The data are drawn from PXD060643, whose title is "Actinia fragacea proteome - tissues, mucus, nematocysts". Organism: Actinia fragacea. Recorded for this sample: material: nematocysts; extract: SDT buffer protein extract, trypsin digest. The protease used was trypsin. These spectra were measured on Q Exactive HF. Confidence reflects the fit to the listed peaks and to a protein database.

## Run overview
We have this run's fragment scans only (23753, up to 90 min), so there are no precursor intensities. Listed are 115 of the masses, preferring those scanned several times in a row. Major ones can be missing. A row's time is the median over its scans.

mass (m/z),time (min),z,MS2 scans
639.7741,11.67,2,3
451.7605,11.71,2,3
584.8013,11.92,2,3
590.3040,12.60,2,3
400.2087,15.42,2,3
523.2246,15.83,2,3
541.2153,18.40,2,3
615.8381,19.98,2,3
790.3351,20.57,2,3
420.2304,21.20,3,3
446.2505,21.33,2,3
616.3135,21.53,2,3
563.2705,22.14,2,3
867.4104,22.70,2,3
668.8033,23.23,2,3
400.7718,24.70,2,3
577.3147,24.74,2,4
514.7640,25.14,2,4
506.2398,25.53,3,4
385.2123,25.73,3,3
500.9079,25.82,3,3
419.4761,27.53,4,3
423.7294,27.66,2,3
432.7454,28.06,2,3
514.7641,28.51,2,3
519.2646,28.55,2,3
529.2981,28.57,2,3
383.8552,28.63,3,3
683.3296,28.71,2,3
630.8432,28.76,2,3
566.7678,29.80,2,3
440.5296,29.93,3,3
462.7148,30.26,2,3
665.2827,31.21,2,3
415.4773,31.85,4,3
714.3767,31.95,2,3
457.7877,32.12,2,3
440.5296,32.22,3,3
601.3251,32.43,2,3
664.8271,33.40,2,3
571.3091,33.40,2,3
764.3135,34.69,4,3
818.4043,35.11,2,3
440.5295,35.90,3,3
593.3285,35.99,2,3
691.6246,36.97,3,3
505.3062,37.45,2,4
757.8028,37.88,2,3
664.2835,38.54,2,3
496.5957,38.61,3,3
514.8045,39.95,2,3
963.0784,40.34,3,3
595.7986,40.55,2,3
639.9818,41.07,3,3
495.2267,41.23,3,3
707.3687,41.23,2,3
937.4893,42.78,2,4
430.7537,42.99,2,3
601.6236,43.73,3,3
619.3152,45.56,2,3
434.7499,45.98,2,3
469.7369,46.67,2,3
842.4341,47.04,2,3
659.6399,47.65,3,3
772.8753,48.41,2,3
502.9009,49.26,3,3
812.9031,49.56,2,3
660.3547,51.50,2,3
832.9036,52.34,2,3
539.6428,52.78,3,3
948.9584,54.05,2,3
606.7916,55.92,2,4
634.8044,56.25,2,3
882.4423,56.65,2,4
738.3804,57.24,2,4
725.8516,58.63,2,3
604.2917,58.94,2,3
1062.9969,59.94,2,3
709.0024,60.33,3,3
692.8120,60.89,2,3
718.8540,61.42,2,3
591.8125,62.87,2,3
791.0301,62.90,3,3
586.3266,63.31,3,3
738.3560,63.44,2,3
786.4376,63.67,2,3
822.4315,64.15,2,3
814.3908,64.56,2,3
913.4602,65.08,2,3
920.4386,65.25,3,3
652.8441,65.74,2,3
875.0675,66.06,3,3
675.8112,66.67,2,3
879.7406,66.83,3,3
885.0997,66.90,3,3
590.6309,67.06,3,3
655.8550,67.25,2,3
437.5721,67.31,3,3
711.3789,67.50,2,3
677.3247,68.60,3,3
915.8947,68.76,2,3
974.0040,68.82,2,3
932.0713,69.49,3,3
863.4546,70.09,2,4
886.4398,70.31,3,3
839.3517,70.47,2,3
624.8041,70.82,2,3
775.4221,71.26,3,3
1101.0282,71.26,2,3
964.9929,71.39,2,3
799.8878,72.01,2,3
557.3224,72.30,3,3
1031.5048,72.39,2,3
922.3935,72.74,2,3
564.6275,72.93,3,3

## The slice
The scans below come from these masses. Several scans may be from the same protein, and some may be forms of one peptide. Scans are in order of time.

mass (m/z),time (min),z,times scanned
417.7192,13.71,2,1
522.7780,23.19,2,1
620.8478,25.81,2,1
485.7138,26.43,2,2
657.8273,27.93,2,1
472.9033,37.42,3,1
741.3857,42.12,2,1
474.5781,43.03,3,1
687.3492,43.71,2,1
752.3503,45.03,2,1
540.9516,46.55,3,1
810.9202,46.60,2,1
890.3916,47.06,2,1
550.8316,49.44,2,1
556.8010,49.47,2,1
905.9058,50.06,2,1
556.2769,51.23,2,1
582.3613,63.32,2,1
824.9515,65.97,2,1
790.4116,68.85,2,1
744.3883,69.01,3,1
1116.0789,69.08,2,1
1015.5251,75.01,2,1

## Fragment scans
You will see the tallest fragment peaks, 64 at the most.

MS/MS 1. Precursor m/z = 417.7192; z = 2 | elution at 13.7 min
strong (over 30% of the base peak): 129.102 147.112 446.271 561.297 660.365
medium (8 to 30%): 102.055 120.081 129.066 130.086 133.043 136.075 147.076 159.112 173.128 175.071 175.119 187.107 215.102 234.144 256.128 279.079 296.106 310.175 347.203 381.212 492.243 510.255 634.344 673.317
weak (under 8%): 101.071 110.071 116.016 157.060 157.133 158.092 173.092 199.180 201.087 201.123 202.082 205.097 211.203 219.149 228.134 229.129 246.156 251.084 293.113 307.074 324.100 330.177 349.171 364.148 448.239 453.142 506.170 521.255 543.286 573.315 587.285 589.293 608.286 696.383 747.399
Assigned peaks: y1 +R (175.119); y2 +A (246.156); y3 +T (347.203); y4 +V (446.271); y5 +D (561.297); y6 +V (660.365); y7 +S (747.399); b2 +SS (175.071); y1-NH3 (158.092); y2-NH3 (229.129); y3-NH3 (330.177); y5-H2O (543.286); b2-H2O (157.060); b3-H2O (256.128); a2 (147.076); SV-CO internal (159.112); TA internal (173.092); VT-CO internal (173.128); SV internal (187.107); VT internal (201.123); VD internal (215.102)
Putative peptide: SSVDVTAR (0.99)
Source protein: Myoferlin-like isoform X1 (LOC116291256, A0A6P8HCV5, Actinia tenebrosa)

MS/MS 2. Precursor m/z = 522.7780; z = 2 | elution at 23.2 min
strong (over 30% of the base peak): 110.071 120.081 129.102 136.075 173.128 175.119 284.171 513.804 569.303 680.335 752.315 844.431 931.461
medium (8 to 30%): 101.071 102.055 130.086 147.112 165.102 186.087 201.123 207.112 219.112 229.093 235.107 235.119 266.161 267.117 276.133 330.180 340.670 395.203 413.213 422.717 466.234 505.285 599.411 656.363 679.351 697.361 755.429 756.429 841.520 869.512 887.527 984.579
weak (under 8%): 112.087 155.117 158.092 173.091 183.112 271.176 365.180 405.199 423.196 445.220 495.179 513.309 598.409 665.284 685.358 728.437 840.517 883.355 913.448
Assigned peaks: y1 +K (147.112); y2 +H (284.171); y3 +E (413.213); y5 +GV (569.303); y6 +Q (697.361); y7 +F (844.431); y7++ (422.717); y8 +S (931.461); y8++ (466.234); b2 +LS (201.123); y1-H2O (129.102); y1-NH3 (130.086); y2-H2O (266.161); y3-H2O (395.203); y6-H2O (679.351); y6-NH3 (680.335); y6-NH3++ (340.670); y8-H2O (913.448); b2-H2O (183.112); b3-H2O (330.180); a2 (173.128); QG-CO internal (158.092); QG internal (186.087); SF-CO internal (207.112); SF internal (235.107); FQ internal (276.133); GVEH internal (423.196); imm(Q) (101.071); imm(E) (102.055); imm(H) (110.071); imm(F) (120.081)
Putative peptide: LSFQGVEHK (0.99)
Source protein: Myoferlin-like isoform X1 (LOC116291256, A0A6P8HCV5, Actinia tenebrosa)

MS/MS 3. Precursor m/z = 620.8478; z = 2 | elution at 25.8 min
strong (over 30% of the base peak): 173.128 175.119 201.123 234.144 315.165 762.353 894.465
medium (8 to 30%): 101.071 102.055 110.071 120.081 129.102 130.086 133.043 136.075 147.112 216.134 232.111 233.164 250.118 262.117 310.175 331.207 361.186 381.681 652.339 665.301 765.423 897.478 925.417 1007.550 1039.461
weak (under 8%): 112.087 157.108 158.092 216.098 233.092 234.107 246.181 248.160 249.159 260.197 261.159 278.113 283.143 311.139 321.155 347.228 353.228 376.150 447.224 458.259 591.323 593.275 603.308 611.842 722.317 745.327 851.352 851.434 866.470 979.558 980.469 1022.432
Assigned peaks: y1 +K (147.112); y2 +S (234.144); y3 +I (347.228); b3 +RPV (353.228); b6 +PSD (652.339); b7 +I (765.423); b8 +E (894.465); b9 +I (1007.550); y1-H2O (129.102); y1-NH3 (130.086); y2-H2O (216.134); y4-H2O (458.259); a8 (866.470); a9 (979.558); parent-H2O++ (611.842); imm(E) (102.055); imm(R-NH3) (112.087)
Putative peptide: RPVPSDIEISK (0.99)
Source protein: C-1-tetrahydrofolate synthase, cytoplasmic (LOC116289095, A0A6P8HH08, Actinia tenebrosa)

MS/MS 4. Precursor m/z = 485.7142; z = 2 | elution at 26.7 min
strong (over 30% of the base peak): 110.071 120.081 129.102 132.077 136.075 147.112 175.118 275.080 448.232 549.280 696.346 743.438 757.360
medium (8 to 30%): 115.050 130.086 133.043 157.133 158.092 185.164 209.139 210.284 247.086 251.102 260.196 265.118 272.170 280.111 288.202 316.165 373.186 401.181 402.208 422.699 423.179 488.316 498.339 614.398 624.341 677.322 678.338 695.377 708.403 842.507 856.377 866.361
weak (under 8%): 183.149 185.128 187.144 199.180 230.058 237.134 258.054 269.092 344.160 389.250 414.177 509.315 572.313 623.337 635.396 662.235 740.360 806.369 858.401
Assigned peaks: y1 +R (175.118); y2 +I (288.202); y3 +C[Carbamidomethyl] (448.232); y4 +T (549.280); y5 +F (696.346); y6 +C[Carbamidomethyl] (856.377); b2 +NC[Carbamidomethyl] (275.080); y1-NH3 (158.092); y5-H2O (678.338); b2-NH3 (258.054); a2 (247.086); imm(F) (120.081); imm(C(cam)) (133.043)
Putative peptide: NC[Carbamidomethyl]FTC[Carbamidomethyl]IR (0.99)
Source protein: C-1-tetrahydrofolate synthase, cytoplasmic (LOC116289095, A0A6P8HH08, Actinia tenebrosa)

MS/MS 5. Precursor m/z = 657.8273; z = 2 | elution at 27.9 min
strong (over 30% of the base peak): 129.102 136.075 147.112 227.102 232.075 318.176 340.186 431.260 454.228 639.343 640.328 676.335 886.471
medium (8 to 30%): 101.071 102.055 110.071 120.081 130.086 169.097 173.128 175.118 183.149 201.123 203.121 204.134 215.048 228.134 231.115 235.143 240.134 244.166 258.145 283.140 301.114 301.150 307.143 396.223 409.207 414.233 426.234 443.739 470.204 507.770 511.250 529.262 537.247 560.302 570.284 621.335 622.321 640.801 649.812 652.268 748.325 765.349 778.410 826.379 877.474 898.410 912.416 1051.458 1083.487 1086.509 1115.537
Assigned peaks: y1 +K (147.112); y6 (778.410); y7 +V (877.474); y8++ +H (507.770); b3 +NGE (301.114); b5 +HV (537.247); b6 +D (652.268); b7 +L (765.349); b8 +F (912.416); y1-H2O (129.102); y1-NH3 (130.086); y2-NH3 (258.145); b7-NH3 (748.325); imm(Q) (101.071); imm(E) (102.055); imm(H) (110.071); imm(F) (120.081)
Putative peptide: NGEHVDLFQQK (0.90)
Source protein: Myoferlin-like isoform X1 (LOC116291256, A0A6P8HCV5, Actinia tenebrosa)

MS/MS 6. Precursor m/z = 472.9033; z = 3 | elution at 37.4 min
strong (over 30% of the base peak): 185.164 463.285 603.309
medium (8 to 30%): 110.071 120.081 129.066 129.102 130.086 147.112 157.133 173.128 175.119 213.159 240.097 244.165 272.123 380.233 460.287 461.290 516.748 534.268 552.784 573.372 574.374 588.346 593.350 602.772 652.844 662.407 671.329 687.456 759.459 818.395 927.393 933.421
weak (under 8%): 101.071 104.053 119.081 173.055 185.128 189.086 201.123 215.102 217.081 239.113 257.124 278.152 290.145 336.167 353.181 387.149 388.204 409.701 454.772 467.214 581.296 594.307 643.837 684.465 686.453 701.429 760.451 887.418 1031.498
Assigned peaks: y1 +K (147.112); y2 +M (278.152); y5 +GAQ (534.268); y6 +H (671.329); y6++ (336.167); y7 +F (818.395); y7++ (409.701); y8 +D (933.421); y8++ (467.214); y9++ +V (516.748); y11++ +GD (602.772); b2 +LV (213.159); y1-H2O (129.102); y1-NH3 (130.086); b6-H2O (581.296); a2 (185.164); GAQ internal (257.124); VGD internal (272.123); GDVD internal (387.149); imm(Q) (101.071); imm(M) (104.053); imm(H) (110.071); imm(F) (120.081)
Putative peptide: LVGDVDFHGAQMK (0.99)
Source protein: C-1-tetrahydrofolate synthase, cytoplasmic (LOC116289095, A0A6P8HH08, Actinia tenebrosa)

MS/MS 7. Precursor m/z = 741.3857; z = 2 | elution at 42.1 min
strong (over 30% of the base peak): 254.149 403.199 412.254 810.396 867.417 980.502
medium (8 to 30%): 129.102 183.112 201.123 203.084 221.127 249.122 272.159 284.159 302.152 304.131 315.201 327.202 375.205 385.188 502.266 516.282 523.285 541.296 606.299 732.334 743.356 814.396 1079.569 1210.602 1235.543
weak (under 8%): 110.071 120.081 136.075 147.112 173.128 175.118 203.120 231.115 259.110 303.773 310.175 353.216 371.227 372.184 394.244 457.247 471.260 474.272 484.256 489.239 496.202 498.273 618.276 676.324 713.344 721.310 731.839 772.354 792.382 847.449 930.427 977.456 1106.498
Assigned peaks: y1 +K (147.112); y3 +PA (315.201); y4 +P (412.254); y5 +E (541.296); y7 +GD (713.344); y8 +P (810.396); y9 +G (867.417); y10 +L (980.502); y11 +V (1079.569); y12 +M (1210.602); b2 +VT (201.123); b3 +A (272.159); b4 +M (403.199); b5 +V (502.266); y1-H2O (129.102); y4-H2O (394.244); y5-H2O (523.285); y8-H2O (792.382); b2-H2O (183.112); b3-H2O (254.149); b4-H2O (385.188); b5-H2O (484.256); a2 (173.128); a4 (375.205); a5 (474.272); AM internal (203.084); MV-CO internal (203.120); MV internal (231.115); AMV internal (302.152); TAM internal (304.131); PGDEP internal (496.202)
Putative peptide: VTAMVLGPGDEPPAK (0.99)
Source protein: Myoferlin-like isoform X1 (LOC116291256, A0A6P8HCV5, Actinia tenebrosa)

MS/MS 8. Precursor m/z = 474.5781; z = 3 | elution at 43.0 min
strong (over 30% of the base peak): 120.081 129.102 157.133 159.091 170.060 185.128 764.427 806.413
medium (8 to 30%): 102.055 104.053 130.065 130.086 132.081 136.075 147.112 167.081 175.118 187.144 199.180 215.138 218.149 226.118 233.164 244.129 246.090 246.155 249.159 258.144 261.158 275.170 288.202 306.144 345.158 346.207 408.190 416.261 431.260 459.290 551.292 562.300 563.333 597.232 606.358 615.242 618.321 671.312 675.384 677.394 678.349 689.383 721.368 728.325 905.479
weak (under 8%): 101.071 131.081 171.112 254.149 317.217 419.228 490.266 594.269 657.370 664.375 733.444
Assigned peaks: y1 +R (175.118); y2 +I (288.202); y3 +Q (416.261); y4 +F (563.333); y5 +D (678.349); y6 +Q (806.413); y7 +V (905.479); y10++ +SDK (618.321); imm(Q) (101.071); imm(F) (120.081); imm(W) (159.091)
Putative peptide: WSDKVQDFQIR (0.99)
Source protein: Myoferlin-like isoform X1 (LOC116291256, A0A6P8HCV5, Actinia tenebrosa)

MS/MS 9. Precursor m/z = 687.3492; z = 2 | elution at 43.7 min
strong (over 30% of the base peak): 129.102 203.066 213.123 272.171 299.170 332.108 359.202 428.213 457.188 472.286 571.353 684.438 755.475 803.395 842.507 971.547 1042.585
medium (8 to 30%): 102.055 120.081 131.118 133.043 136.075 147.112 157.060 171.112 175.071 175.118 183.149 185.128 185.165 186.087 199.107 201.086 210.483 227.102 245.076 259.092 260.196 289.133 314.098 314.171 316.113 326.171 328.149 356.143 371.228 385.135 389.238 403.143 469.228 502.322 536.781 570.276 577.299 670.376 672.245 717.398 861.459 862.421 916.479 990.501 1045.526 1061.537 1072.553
Assigned peaks: y1 +R (175.118); y2 +P (272.171); y3 +S (359.202); y4 +L (472.286); y5 +V (571.353); y6 +L (684.438); y7 +A (755.475); y8 +S (842.507); y9 +E (971.547); y10 +A (1042.585); b2 +SD (203.066); b3 +E (332.108); b4 +A (403.143); b3-H2O (314.098); b4-H2O (385.135); b7-H2O (672.245); a2 (175.071); AL internal (185.128); EA internal (201.086); DE internal (245.076); DEA internal (316.113); SALV internal (371.228); imm(E) (102.055)
Putative peptide: SDEAESALVLSPR (0.99)
Source protein: Myoferlin-like isoform X1 (LOC116291256, A0A6P8HCV5, Actinia tenebrosa)

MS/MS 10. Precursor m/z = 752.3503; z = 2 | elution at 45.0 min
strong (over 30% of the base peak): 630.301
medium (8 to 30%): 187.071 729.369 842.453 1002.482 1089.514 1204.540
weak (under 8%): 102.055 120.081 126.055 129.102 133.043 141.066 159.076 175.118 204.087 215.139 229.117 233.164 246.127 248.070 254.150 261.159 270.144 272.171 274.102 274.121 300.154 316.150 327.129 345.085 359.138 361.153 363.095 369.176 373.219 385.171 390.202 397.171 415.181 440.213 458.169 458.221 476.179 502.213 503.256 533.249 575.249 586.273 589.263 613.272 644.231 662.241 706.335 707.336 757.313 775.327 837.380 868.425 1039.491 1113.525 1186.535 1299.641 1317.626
Assigned peaks: y1 +R (175.118); y2 +P (272.171); y3 +T (373.219); y4 +C[Carbamidomethyl] (533.249); y5 +P (630.301); y6 +V (729.369); y7 +I (842.453); y8 +C[Carbamidomethyl] (1002.482); y9 +S (1089.514); y10 +D (1204.540); y11 +L (1317.626); b2 +GE (187.071); b3 +L (300.154); b4 +D (415.181); b5 +S (502.213); b6 +C[Carbamidomethyl] (662.241); b7 +I (775.327); y5-NH3 (613.272); y10-H2O (1186.535); b4-H2O (397.171); b6-H2O (644.231); b7-H2O (757.313); a2 (159.076); LD internal (229.117); C[Carbamidomethyl]I-CO internal (246.127); SC[Carbamidomethyl] internal (248.070); C[Carbamidomethyl]I internal (274.121); LDS internal (316.150); DSC[Carbamidomethyl]-H2O internal (345.085); PC[Carbamidomethyl]T internal (359.138); SC[Carbamidomethyl]I internal (361.153); DSC[Carbamidomethyl] internal (363.095); LDSC[Carbamidomethyl] internal (476.179); imm(E) (102.055); imm(C(cam)) (133.043)
Putative peptide: GELDSC[Carbamidomethyl]IVPC[Carbamidomethyl]TPR (0.99)
Source protein: C-1-tetrahydrofolate synthase, cytoplasmic (LOC116289095, A0A6P8HH08, Actinia tenebrosa)

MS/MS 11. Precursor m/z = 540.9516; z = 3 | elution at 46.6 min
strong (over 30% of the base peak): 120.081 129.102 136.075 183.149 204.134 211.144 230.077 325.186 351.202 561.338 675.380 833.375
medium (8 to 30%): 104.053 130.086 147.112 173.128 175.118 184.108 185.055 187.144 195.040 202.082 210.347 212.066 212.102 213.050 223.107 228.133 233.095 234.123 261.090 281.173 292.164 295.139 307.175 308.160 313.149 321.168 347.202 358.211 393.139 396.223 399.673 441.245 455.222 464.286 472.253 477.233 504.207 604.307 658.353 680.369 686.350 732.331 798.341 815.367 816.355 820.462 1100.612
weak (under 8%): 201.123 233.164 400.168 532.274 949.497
Assigned peaks: y1 +K (147.112); y2 +G (204.134); y3 +F (351.202); y4 +I (464.286); y5 +P (561.338); y5++ (281.173); y6 +N (675.380); y10 (1100.612); b2 +DN (230.077); b3 +Y (393.139); b6 +KPN (732.331); b7 +T (833.375); y1-H2O (129.102); y1-NH3 (130.086); y6-NH3 (658.353); b2-H2O (212.066); b2-NH3 (213.050); b4-NH3 (504.207); b7-H2O (815.367); b7-NH3 (816.355); a2 (202.082); PI-CO internal (183.149); PN-CO internal (184.108); PI internal (211.144); PN internal (212.102); LN internal (228.133); YK internal (292.164); PNT-H2O internal (295.139); PNT internal (313.149); LNP internal (325.186); PIF internal (358.211); KPNT internal (441.245); NPIF internal (472.253); imm(F) (120.081); imm(Y) (136.075)
Putative peptide: DNYKPNTLNPIFGK (0.99)
Source protein: Myoferlin-like isoform X1 (LOC116291256, A0A6P8HCV5, Actinia tenebrosa)

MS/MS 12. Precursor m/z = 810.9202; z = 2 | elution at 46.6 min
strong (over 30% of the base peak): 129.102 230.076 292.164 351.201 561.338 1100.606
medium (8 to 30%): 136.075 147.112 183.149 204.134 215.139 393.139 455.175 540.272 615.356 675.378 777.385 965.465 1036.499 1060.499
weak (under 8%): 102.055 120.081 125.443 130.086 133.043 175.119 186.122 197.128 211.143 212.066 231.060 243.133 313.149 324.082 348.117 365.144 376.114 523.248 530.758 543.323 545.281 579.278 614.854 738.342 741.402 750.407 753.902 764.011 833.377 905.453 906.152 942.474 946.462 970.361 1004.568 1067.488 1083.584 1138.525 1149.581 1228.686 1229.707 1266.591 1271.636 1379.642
Same neutral mass as scan 11, at another charge and at about the same time. Recurring here: that scan's b3, b7, y1, y2, y3, y5, y6 and y10.
Assigned peaks: y1 +K (147.112); y2 +G (204.134); y3 +F (351.201); y5 +PI (561.338); y6 +N (675.378); y10 (1100.606); y11++ +K (614.854); b2 +DN (230.076); b3 +Y (393.139); b7 (833.377); b8 +L (946.462); b9 +N (1060.499); b9++ (530.758); b10++ +P (579.278); y1-H2O (129.102); y1-NH3 (130.086); y2-H2O (186.122); y10-NH3 (1083.584); b2-H2O (212.066); b3-NH3 (376.114); a3 (365.144); PI-CO internal (183.149); TL-H2O internal (197.128); PI internal (211.143); TL internal (215.139); YK internal (292.164); PNT internal (313.149); PNTLN internal (540.272); imm(F) (120.081); imm(Y) (136.075); y11++ isotope (615.356)
Putative peptide: DNYKPNTLNPIFGK (0.99)
Source protein: Myoferlin-like isoform X1 (LOC116291256, A0A6P8HCV5, Actinia tenebrosa)

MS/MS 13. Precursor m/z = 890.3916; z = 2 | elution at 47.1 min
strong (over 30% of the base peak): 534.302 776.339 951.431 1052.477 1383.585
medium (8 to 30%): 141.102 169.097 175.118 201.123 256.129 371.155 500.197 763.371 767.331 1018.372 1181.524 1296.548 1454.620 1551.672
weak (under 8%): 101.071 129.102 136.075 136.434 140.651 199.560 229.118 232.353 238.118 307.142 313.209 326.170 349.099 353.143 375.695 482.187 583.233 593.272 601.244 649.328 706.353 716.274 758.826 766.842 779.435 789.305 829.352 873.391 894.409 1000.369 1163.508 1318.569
Assigned peaks: y1 +R (175.118); y4 +PYV (534.302); y5 +D (649.328); y6 +N (763.371); y7 +M (894.409); y8 +G (951.431); y9 +T (1052.477); y10 +E (1181.524); y11 +D (1296.548); y12 +S (1383.585); y13 +A (1454.620); y14 +P (1551.672); y14++ (776.339); b2 +DL (229.118); b3 +P (326.170); b8 (829.352); y10-H2O (1163.508); y14-H2O++ (767.331); a2 (201.123); PA-CO internal (141.102); PA internal (169.097); PAS-H2O internal (238.118); PAS internal (256.129); PASD internal (371.155); PASDE internal (500.197); PASDET internal (601.244); imm(Y) (136.075)
Putative peptide: DLPASDETGMNDPYVR (0.90)
Source protein: Myoferlin-like isoform X1 (LOC116291256, A0A6P8HCV5, Actinia tenebrosa)

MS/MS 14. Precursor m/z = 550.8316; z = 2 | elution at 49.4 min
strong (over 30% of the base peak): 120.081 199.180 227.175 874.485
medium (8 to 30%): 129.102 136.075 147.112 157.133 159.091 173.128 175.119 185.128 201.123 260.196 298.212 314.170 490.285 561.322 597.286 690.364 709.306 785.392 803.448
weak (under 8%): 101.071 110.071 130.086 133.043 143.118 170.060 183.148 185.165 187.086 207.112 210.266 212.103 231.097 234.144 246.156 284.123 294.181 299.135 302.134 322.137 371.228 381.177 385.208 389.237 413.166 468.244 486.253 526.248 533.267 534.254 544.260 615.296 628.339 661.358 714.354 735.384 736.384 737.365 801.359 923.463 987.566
Assigned peaks: y1 +K (147.112); y2 +L (260.196); y3 +E (389.237); y4 +T (490.285); y5 +A (561.322); y6 +E (690.364); y7 +I (803.448); y8 +A (874.485); y9 +I (987.566); b2 +LI (227.175); b3 +A (298.212); y1-H2O (129.102); y1-NH3 (130.086); y3-H2O (371.228); a2 (199.180); IA-CO internal (157.133); IA internal (185.128); TE internal (231.097); EAT-H2O internal (284.123); EAT internal (302.134); AIE internal (314.170); AIEA internal (385.208)
Putative peptide: LIAIEATELK (0.99)
Source protein: Myoferlin-like isoform X1 (LOC116291256, A0A6P8HCV5, Actinia tenebrosa)

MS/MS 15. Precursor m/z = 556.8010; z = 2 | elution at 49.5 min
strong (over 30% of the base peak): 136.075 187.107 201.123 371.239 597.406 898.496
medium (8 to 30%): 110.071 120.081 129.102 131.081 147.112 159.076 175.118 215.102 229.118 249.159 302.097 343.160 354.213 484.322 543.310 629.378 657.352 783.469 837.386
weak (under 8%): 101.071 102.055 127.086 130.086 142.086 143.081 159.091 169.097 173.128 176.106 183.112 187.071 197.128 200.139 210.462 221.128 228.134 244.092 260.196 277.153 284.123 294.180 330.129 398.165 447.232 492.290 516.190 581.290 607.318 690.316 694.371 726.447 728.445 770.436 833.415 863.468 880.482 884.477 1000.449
Assigned peaks: y1 +R (175.118); y3 +PV (371.239); y4 +L (484.322); y5 +I (597.406); y6 +E (726.447); y7 +G (783.469); y8 +D (898.496); b2 +DV (215.102); b3 +D (330.129); b5 +GE (516.190); y3-NH3 (354.213); y8-H2O (880.482); a2 (187.107); GE-CO internal (159.076); GE internal (187.071); PV internal (197.128); DGE internal (302.097); imm(E) (102.055)
Putative peptide: DVDGEILPVR (0.99)
Source protein: Myoferlin-like isoform X1 (LOC116291256, A0A6P8HCV5, Actinia tenebrosa)

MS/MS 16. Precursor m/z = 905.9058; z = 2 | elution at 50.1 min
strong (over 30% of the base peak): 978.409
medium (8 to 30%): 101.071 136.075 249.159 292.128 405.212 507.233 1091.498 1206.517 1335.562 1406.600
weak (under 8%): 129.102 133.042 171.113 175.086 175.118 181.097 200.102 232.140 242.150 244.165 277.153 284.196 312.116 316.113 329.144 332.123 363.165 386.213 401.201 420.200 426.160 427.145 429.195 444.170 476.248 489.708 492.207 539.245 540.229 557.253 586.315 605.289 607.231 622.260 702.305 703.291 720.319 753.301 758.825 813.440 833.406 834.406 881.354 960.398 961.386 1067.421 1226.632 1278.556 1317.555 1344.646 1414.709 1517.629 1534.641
Assigned peaks: y1 +R (175.118); y2 +G (232.140); y4 +GM (420.200); y5 +S (507.233); y6 +D (622.260); y7 +M (753.301); y8 +Q (881.354); y9 +P (978.409); y9++ (489.708); y10 +I (1091.498); y11 +D (1206.517); y12 +E (1335.562); y13 +A (1406.600); b2 +IY (277.153); b3 +Q (405.212); b4 +A (476.248); b5 +E (605.289); b6 +D (720.319); b7 +I (833.406); y9-H2O (960.398); y9-NH3 (961.386); y12-H2O (1317.555); y14-NH3 (1517.629); y14-H2O++ (758.825); b6-H2O (702.305); b6-NH3 (703.291); a2 (249.159); QA internal (200.102); YQ internal (292.128); AED internal (316.113); QAE internal (329.144); YQA internal (363.165); AEDI internal (429.195); QAED internal (444.170); YQAE internal (492.207); imm(Q) (101.071); imm(Y) (136.075); b7 isotope (834.406)
Putative peptide: IYQAEDIPQMDSGMGR (0.99)
Source protein: Myoferlin-like isoform X1 (LOC116291256, A0A6P8HCV5, Actinia tenebrosa)

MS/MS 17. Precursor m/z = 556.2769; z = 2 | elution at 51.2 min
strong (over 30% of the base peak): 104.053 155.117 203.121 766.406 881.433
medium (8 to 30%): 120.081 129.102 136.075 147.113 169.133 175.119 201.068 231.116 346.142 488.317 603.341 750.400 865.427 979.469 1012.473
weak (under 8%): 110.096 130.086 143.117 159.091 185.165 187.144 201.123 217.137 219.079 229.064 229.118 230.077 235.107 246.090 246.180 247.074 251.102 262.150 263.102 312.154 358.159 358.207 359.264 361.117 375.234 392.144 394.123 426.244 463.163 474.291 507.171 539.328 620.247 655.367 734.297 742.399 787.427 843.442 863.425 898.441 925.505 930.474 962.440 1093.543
Assigned peaks: y1 +R (175.119); y2 +S (262.150); y3 +L (375.234); y4 +L (488.317); y5 +D (603.341); y6 +Y (766.406); y7 +D (881.433); y8 +M (1012.473); b2 +VM (231.116); b3 +D (346.142); y3-NH3 (358.207); y7-H2O (863.425); a2 (203.121); LS internal (201.123); MD-CO internal (219.079); DL internal (229.118); MD internal (247.074); DYD internal (394.123); imm(M) (104.053); imm(Y) (136.075)
Putative peptide: VMDYDLLSR (0.80) or VMDYDLISR (0.20)
These differ only by I and L, which have the same mass.
Source protein: Myoferlin-like isoform X1 (LOC116291256, A0A6P8HCV5, Actinia tenebrosa)

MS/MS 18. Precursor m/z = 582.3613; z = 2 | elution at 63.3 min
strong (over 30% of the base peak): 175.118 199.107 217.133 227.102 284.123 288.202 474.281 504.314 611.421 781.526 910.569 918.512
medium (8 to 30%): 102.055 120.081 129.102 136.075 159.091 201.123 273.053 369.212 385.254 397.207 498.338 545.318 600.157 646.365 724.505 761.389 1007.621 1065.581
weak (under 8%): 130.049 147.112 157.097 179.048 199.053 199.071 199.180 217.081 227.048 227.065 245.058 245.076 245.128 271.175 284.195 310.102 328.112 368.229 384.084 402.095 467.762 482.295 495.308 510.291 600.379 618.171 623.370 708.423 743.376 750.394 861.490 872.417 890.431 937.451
Assigned peaks: y1 +R (175.118); y2 +I (288.202); y3 +P (385.254); y4 +L (498.338); y5 +I (611.421); y6 +I (724.505); y7 +G (781.526); y8 +E (910.569); y9 +P (1007.621); y9++ (504.314); b2 +GV (157.097); y2-NH3 (271.175); y3-NH3 (368.229); y9-H2O++ (495.308); a2 (129.102); PE-CO internal (199.107); PE internal (227.102); PEG internal (284.123); GII internal (284.195); PEGI internal (397.207); PEGII internal (510.291); PEGIIL internal (623.370); imm(E) (102.055)
Putative peptide: GVPEGIILPIR (0.99)
Source protein: C-1-tetrahydrofolate synthase, cytoplasmic (LOC116289095, A0A6P8HH08, Actinia tenebrosa)

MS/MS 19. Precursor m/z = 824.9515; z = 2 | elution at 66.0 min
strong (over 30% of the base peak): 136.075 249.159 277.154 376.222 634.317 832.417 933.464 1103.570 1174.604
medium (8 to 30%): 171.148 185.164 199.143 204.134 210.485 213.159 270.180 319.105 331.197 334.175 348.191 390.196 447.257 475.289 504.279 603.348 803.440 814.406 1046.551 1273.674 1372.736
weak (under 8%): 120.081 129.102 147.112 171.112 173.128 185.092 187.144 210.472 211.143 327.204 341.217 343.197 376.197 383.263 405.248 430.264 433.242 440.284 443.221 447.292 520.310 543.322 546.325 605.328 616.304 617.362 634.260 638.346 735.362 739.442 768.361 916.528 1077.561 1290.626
Assigned peaks: y1 +K (147.112); y2 +G (204.134); y4 +GE (390.196); y6 +PF (634.317); y7 +T (735.362); y8 +P (832.417); y9 +T (933.464); y10 +I (1046.551); y11 +G (1103.570); y12 +A (1174.604); y13 +V (1273.674); y14 +V (1372.736); b2 +YI (277.154); b3 +V (376.222); b4 +V (475.289); b5 +A (546.325); b6 +G (603.348); y1-H2O (129.102); y6-H2O (616.304); y8-H2O (814.406); a2 (249.159); a4 (447.292); VA internal (171.112); VV-CO internal (171.148); IV-CO internal (185.164); VV internal (199.143); IV internal (213.159); VVA internal (270.180); VVAG internal (327.204); VAGI internal (341.217); AGIT internal (343.197); IVVA internal (383.263); imm(F) (120.081); imm(Y) (136.075)
Putative peptide: YIVVAGITPTPFGEGK (0.99)
Source protein: C-1-tetrahydrofolate synthase, cytoplasmic (LOC116289095, A0A6P8HH08, Actinia tenebrosa)

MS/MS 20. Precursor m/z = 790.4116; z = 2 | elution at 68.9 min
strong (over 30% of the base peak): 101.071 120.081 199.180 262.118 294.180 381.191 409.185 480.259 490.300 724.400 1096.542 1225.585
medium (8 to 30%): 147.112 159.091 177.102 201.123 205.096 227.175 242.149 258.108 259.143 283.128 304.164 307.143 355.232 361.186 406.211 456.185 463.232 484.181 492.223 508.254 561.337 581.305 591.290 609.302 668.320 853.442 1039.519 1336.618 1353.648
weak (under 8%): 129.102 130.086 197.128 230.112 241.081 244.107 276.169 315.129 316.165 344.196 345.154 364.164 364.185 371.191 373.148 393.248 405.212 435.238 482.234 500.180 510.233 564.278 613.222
Assigned peaks: y1 +K (147.112); y2 +F (294.180); y3 +V (393.248); y4 +P (490.300); y5 +A (561.337); y6 +Y (724.400); y7 +E (853.442); y8 +W (1039.519); y9 +G (1096.542); y10 +E (1225.585); y11 +Q (1353.648); b2 +LL (227.175); b3 +Q (355.232); y1-H2O (129.102); y1-NH3 (130.086); y2-H2O (276.169); y11-NH3 (1336.618); y11-H2O++ (668.320); a2 (199.180); PV internal (197.128); QE-CO internal (230.112); LQ internal (242.149); GW internal (244.107); QE internal (258.108); QEG internal (315.129); PVF internal (344.196); LQE internal (371.191); EGW internal (373.148); imm(Q) (101.071); imm(F) (120.081); imm(W) (159.091)
Putative peptide: LLQEGWEYAPVFK (0.99)
Source protein: Myoferlin-like isoform X1 (LOC116291256, A0A6P8HCV5, Actinia tenebrosa)

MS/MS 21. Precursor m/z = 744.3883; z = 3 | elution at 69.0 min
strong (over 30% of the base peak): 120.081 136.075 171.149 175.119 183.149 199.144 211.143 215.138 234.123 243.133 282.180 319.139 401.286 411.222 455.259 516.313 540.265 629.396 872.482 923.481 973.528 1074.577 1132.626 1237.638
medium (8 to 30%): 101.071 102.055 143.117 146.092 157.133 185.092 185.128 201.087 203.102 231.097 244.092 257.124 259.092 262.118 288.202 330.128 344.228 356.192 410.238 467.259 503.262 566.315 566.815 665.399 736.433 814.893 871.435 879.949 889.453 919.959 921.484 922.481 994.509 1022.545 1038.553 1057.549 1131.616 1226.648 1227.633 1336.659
Assigned peaks: y1 +R (175.119); y2 +I (288.202); y3 +L (401.286); y4 +D (516.313); y5 +L (629.396); y7 +EN (872.482); y8 +T (973.528); y9 +T (1074.577); y10 +Y (1237.638); b2 +VV (199.144); b5 +AGQ (455.259); b7 +PL (665.399); b8 +A (736.433); b10 +EE (994.509); y9-NH3 (1057.549); y15-H2O++ (879.949); a2 (171.149); LA-CO internal (157.133); PL-CO internal (183.149); TT-H2O internal (185.092); LA internal (185.128); AE internal (201.087); TT internal (203.102); PL internal (211.143); TE internal (231.097); EN internal (244.092); AGQ internal (257.124); EE internal (259.092); PLA internal (282.180); AEE internal (330.128); VAGQ internal (356.192); QPLA internal (410.238); PLAE internal (411.222); PLAEE internal (540.265); imm(Q) (101.071); imm(E) (102.055); imm(Y) (136.075)
Putative peptide: VVAGQPLAEEYTTENLDLIR (0.99)
Source protein: C-1-tetrahydrofolate synthase, cytoplasmic (LOC116289095, A0A6P8HH08, Actinia tenebrosa)

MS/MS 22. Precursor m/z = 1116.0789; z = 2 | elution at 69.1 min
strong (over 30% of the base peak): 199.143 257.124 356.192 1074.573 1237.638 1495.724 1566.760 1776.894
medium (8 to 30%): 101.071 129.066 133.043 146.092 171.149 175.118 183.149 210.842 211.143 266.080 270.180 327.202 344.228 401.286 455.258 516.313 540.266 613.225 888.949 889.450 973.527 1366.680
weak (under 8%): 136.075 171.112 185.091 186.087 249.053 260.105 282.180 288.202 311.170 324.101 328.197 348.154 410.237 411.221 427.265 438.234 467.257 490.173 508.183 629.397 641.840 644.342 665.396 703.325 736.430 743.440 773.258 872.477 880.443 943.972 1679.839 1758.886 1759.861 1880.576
The same neutral mass as scan 21, in a different charge state and at about the same time. Shared peaks include that scan's y2, y3, y4, y5, y7, y8, y9 and y10.
Assigned peaks: y1 +R (175.118); y2 +I (288.202); y3 +L (401.286); y4 +D (516.313); y5 +L (629.397); y6 +N (743.440); y7 +E (872.477); y8 +T (973.527); y9 +T (1074.573); y10 +Y (1237.638); y11 +E (1366.680); y12 +E (1495.724); y13 +A (1566.760); y14 +L (1679.839); y15 +P (1776.894); y15++ (888.949); b2 +VV (199.143); b3 +A (270.180); b4 +G (327.202); b5 +Q (455.258); b7 +PL (665.396); b8 +A (736.430); y15-H2O (1758.886); y15-NH3 (1759.861); y15-NH3++ (880.443); y16-H2O++ (943.972); b5-NH3 (438.234); a2 (171.149); a5 (427.265); AG internal (129.066); VA internal (171.112); PL-CO internal (183.149); GQ internal (186.087); PL internal (211.143); AGQ internal (257.124); PLA internal (282.180); VAGQ internal (356.192); QPLA internal (410.237); PLAE internal (411.221); PLAEE internal (540.266); PLAEEY internal (703.325); imm(Q) (101.071); imm(Y) (136.075); y15++ isotope (889.450)
Putative peptide: VVAGQPLAEEYTTENLDLIR (0.99)
Source protein: C-1-tetrahydrofolate synthase, cytoplasmic (LOC116289095, A0A6P8HH08, Actinia tenebrosa)

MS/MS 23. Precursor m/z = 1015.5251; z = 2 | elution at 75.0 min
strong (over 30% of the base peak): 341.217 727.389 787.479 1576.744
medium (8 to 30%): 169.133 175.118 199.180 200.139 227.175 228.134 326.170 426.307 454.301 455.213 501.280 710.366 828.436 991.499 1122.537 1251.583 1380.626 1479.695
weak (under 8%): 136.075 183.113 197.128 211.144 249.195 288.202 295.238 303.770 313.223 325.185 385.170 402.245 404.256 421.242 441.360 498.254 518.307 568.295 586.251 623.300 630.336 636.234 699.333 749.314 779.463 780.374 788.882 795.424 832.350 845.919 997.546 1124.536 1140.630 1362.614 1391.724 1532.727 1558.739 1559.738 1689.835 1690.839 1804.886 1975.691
Assigned peaks: y1 +R (175.118); y2 +I (288.202); y3 +N (402.245); y5 +PM (630.336); y6 +P (727.389); y7 +T (828.436); y8 +Y (991.499); y9 +M (1122.537); y10 +E (1251.583); y11 +E (1380.626); y12 +V (1479.695); y13 +P (1576.744); y13++ (788.882); y14 +L (1689.835); b2 +IL (227.175); b3 +N (341.217); b4 +L (454.301); b7 +PVE (779.463); y6-NH3 (710.366); y11-H2O (1362.614); y13-H2O (1558.739); a2 (199.180); a3 (313.223); a4 (426.307); PV-CO internal (169.133); PV internal (197.128); LN-CO internal (200.139); LP internal (211.144); LN internal (228.134); NLP internal (325.185); PVE internal (326.170); PVEE internal (455.213); PVEEM internal (586.251); PVEEMY internal (749.314); imm(Y) (136.075); y14 isotope (1690.839)
Putative peptide: ILNLPVEEMYTPPMNIR (0.99)
Source protein: Myoferlin-like isoform X1 (LOC116291256, A0A6P8HCV5, Actinia tenebrosa)

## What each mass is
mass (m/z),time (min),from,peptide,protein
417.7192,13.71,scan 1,SSVDVTAR,Myoferlin-like isoform X1 (A0A6P8HCV5)
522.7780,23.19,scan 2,LSFQGVEHK,Myoferlin-like isoform X1 (A0A6P8HCV5)
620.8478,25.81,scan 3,RPVPSDIEISK,"C-1-tetrahydrofolate synthase, cytoplasmic (A0A6P8HH08)"
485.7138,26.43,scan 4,NC[Carbamidomethyl]FTC[Carbamidomethyl]IR,"C-1-tetrahydrofolate synthase, cytoplasmic (A0A6P8HH08)"
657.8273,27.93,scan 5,NGEHVDLFQQK,Myoferlin-like isoform X1 (A0A6P8HCV5)
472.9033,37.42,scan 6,LVGDVDFHGAQMK,"C-1-tetrahydrofolate synthase, cytoplasmic (A0A6P8HH08)"
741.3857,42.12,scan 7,VTAMVLGPGDEPPAK,Myoferlin-like isoform X1 (A0A6P8HCV5)
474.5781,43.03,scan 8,WSDKVQDFQIR,Myoferlin-like isoform X1 (A0A6P8HCV5)
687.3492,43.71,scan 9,SDEAESALVLSPR,Myoferlin-like isoform X1 (A0A6P8HCV5)
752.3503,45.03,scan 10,GELDSC[Carbamidomethyl]IVPC[Carbamidomethyl]TPR,"C-1-tetrahydrofolate synthase, cytoplasmic (A0A6P8HH08)"
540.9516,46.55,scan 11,DNYKPNTLNPIFGK,Myoferlin-like isoform X1 (A0A6P8HCV5)
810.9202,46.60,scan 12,DNYKPNTLNPIFGK,Myoferlin-like isoform X1 (A0A6P8HCV5)
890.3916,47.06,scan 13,DLPASDETGMNDPYVR,Myoferlin-like isoform X1 (A0A6P8HCV5)
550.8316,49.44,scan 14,LIAIEATELK,Myoferlin-like isoform X1 (A0A6P8HCV5)
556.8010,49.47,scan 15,DVDGEILPVR,Myoferlin-like isoform X1 (A0A6P8HCV5)
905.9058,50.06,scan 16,IYQAEDIPQMDSGMGR,Myoferlin-like isoform X1 (A0A6P8HCV5)
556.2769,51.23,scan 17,VMDYDLLSR (I or L uncertain),Myoferlin-like isoform X1 (A0A6P8HCV5)
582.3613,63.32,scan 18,GVPEGIILPIR,"C-1-tetrahydrofolate synthase, cytoplasmic (A0A6P8HH08)"
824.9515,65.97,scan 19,YIVVAGITPTPFGEGK,"C-1-tetrahydrofolate synthase, cytoplasmic (A0A6P8HH08)"
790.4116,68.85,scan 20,LLQEGWEYAPVFK,Myoferlin-like isoform X1 (A0A6P8HCV5)
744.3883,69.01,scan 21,VVAGQPLAEEYTTENLDLIR,"C-1-tetrahydrofolate synthase, cytoplasmic (A0A6P8HH08)"
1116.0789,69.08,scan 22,VVAGQPLAEEYTTENLDLIR,"C-1-tetrahydrofolate synthase, cytoplasmic (A0A6P8HH08)"
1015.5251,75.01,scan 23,ILNLPVEEMYTPPMNIR,Myoferlin-like isoform X1 (A0A6P8HCV5)

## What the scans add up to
- Scans 1, 2, 5, 7, 8, 9, 11, 12, 13, 14, 15, 16, 17, 20 and 23: 14 peptides of Myoferlin-like isoform X1 (LOC116291256, A0A6P8HCV5, Actinia tenebrosa). These scans cover residues 27-35, 190-200, 339-353, 387-402, 746-755, 1064-1076, 1123-1135, 1157-1172, 1304-1313, 1380-1396, 1730-1743, 1761-1769, 1923-1930 and 2075-2085 of its 2198 residues.
- Scans 3, 4, 6, 10, 18, 19, 21 and 22: 7 peptides of C-1-tetrahydrofolate synthase, cytoplasmic (LOC116289095, A0A6P8HH08, Actinia tenebrosa). These scans cover residues 139-151, 253-265, 315-325, 372-387, 405-411, 714-733 and 880-890 of its 936 residues.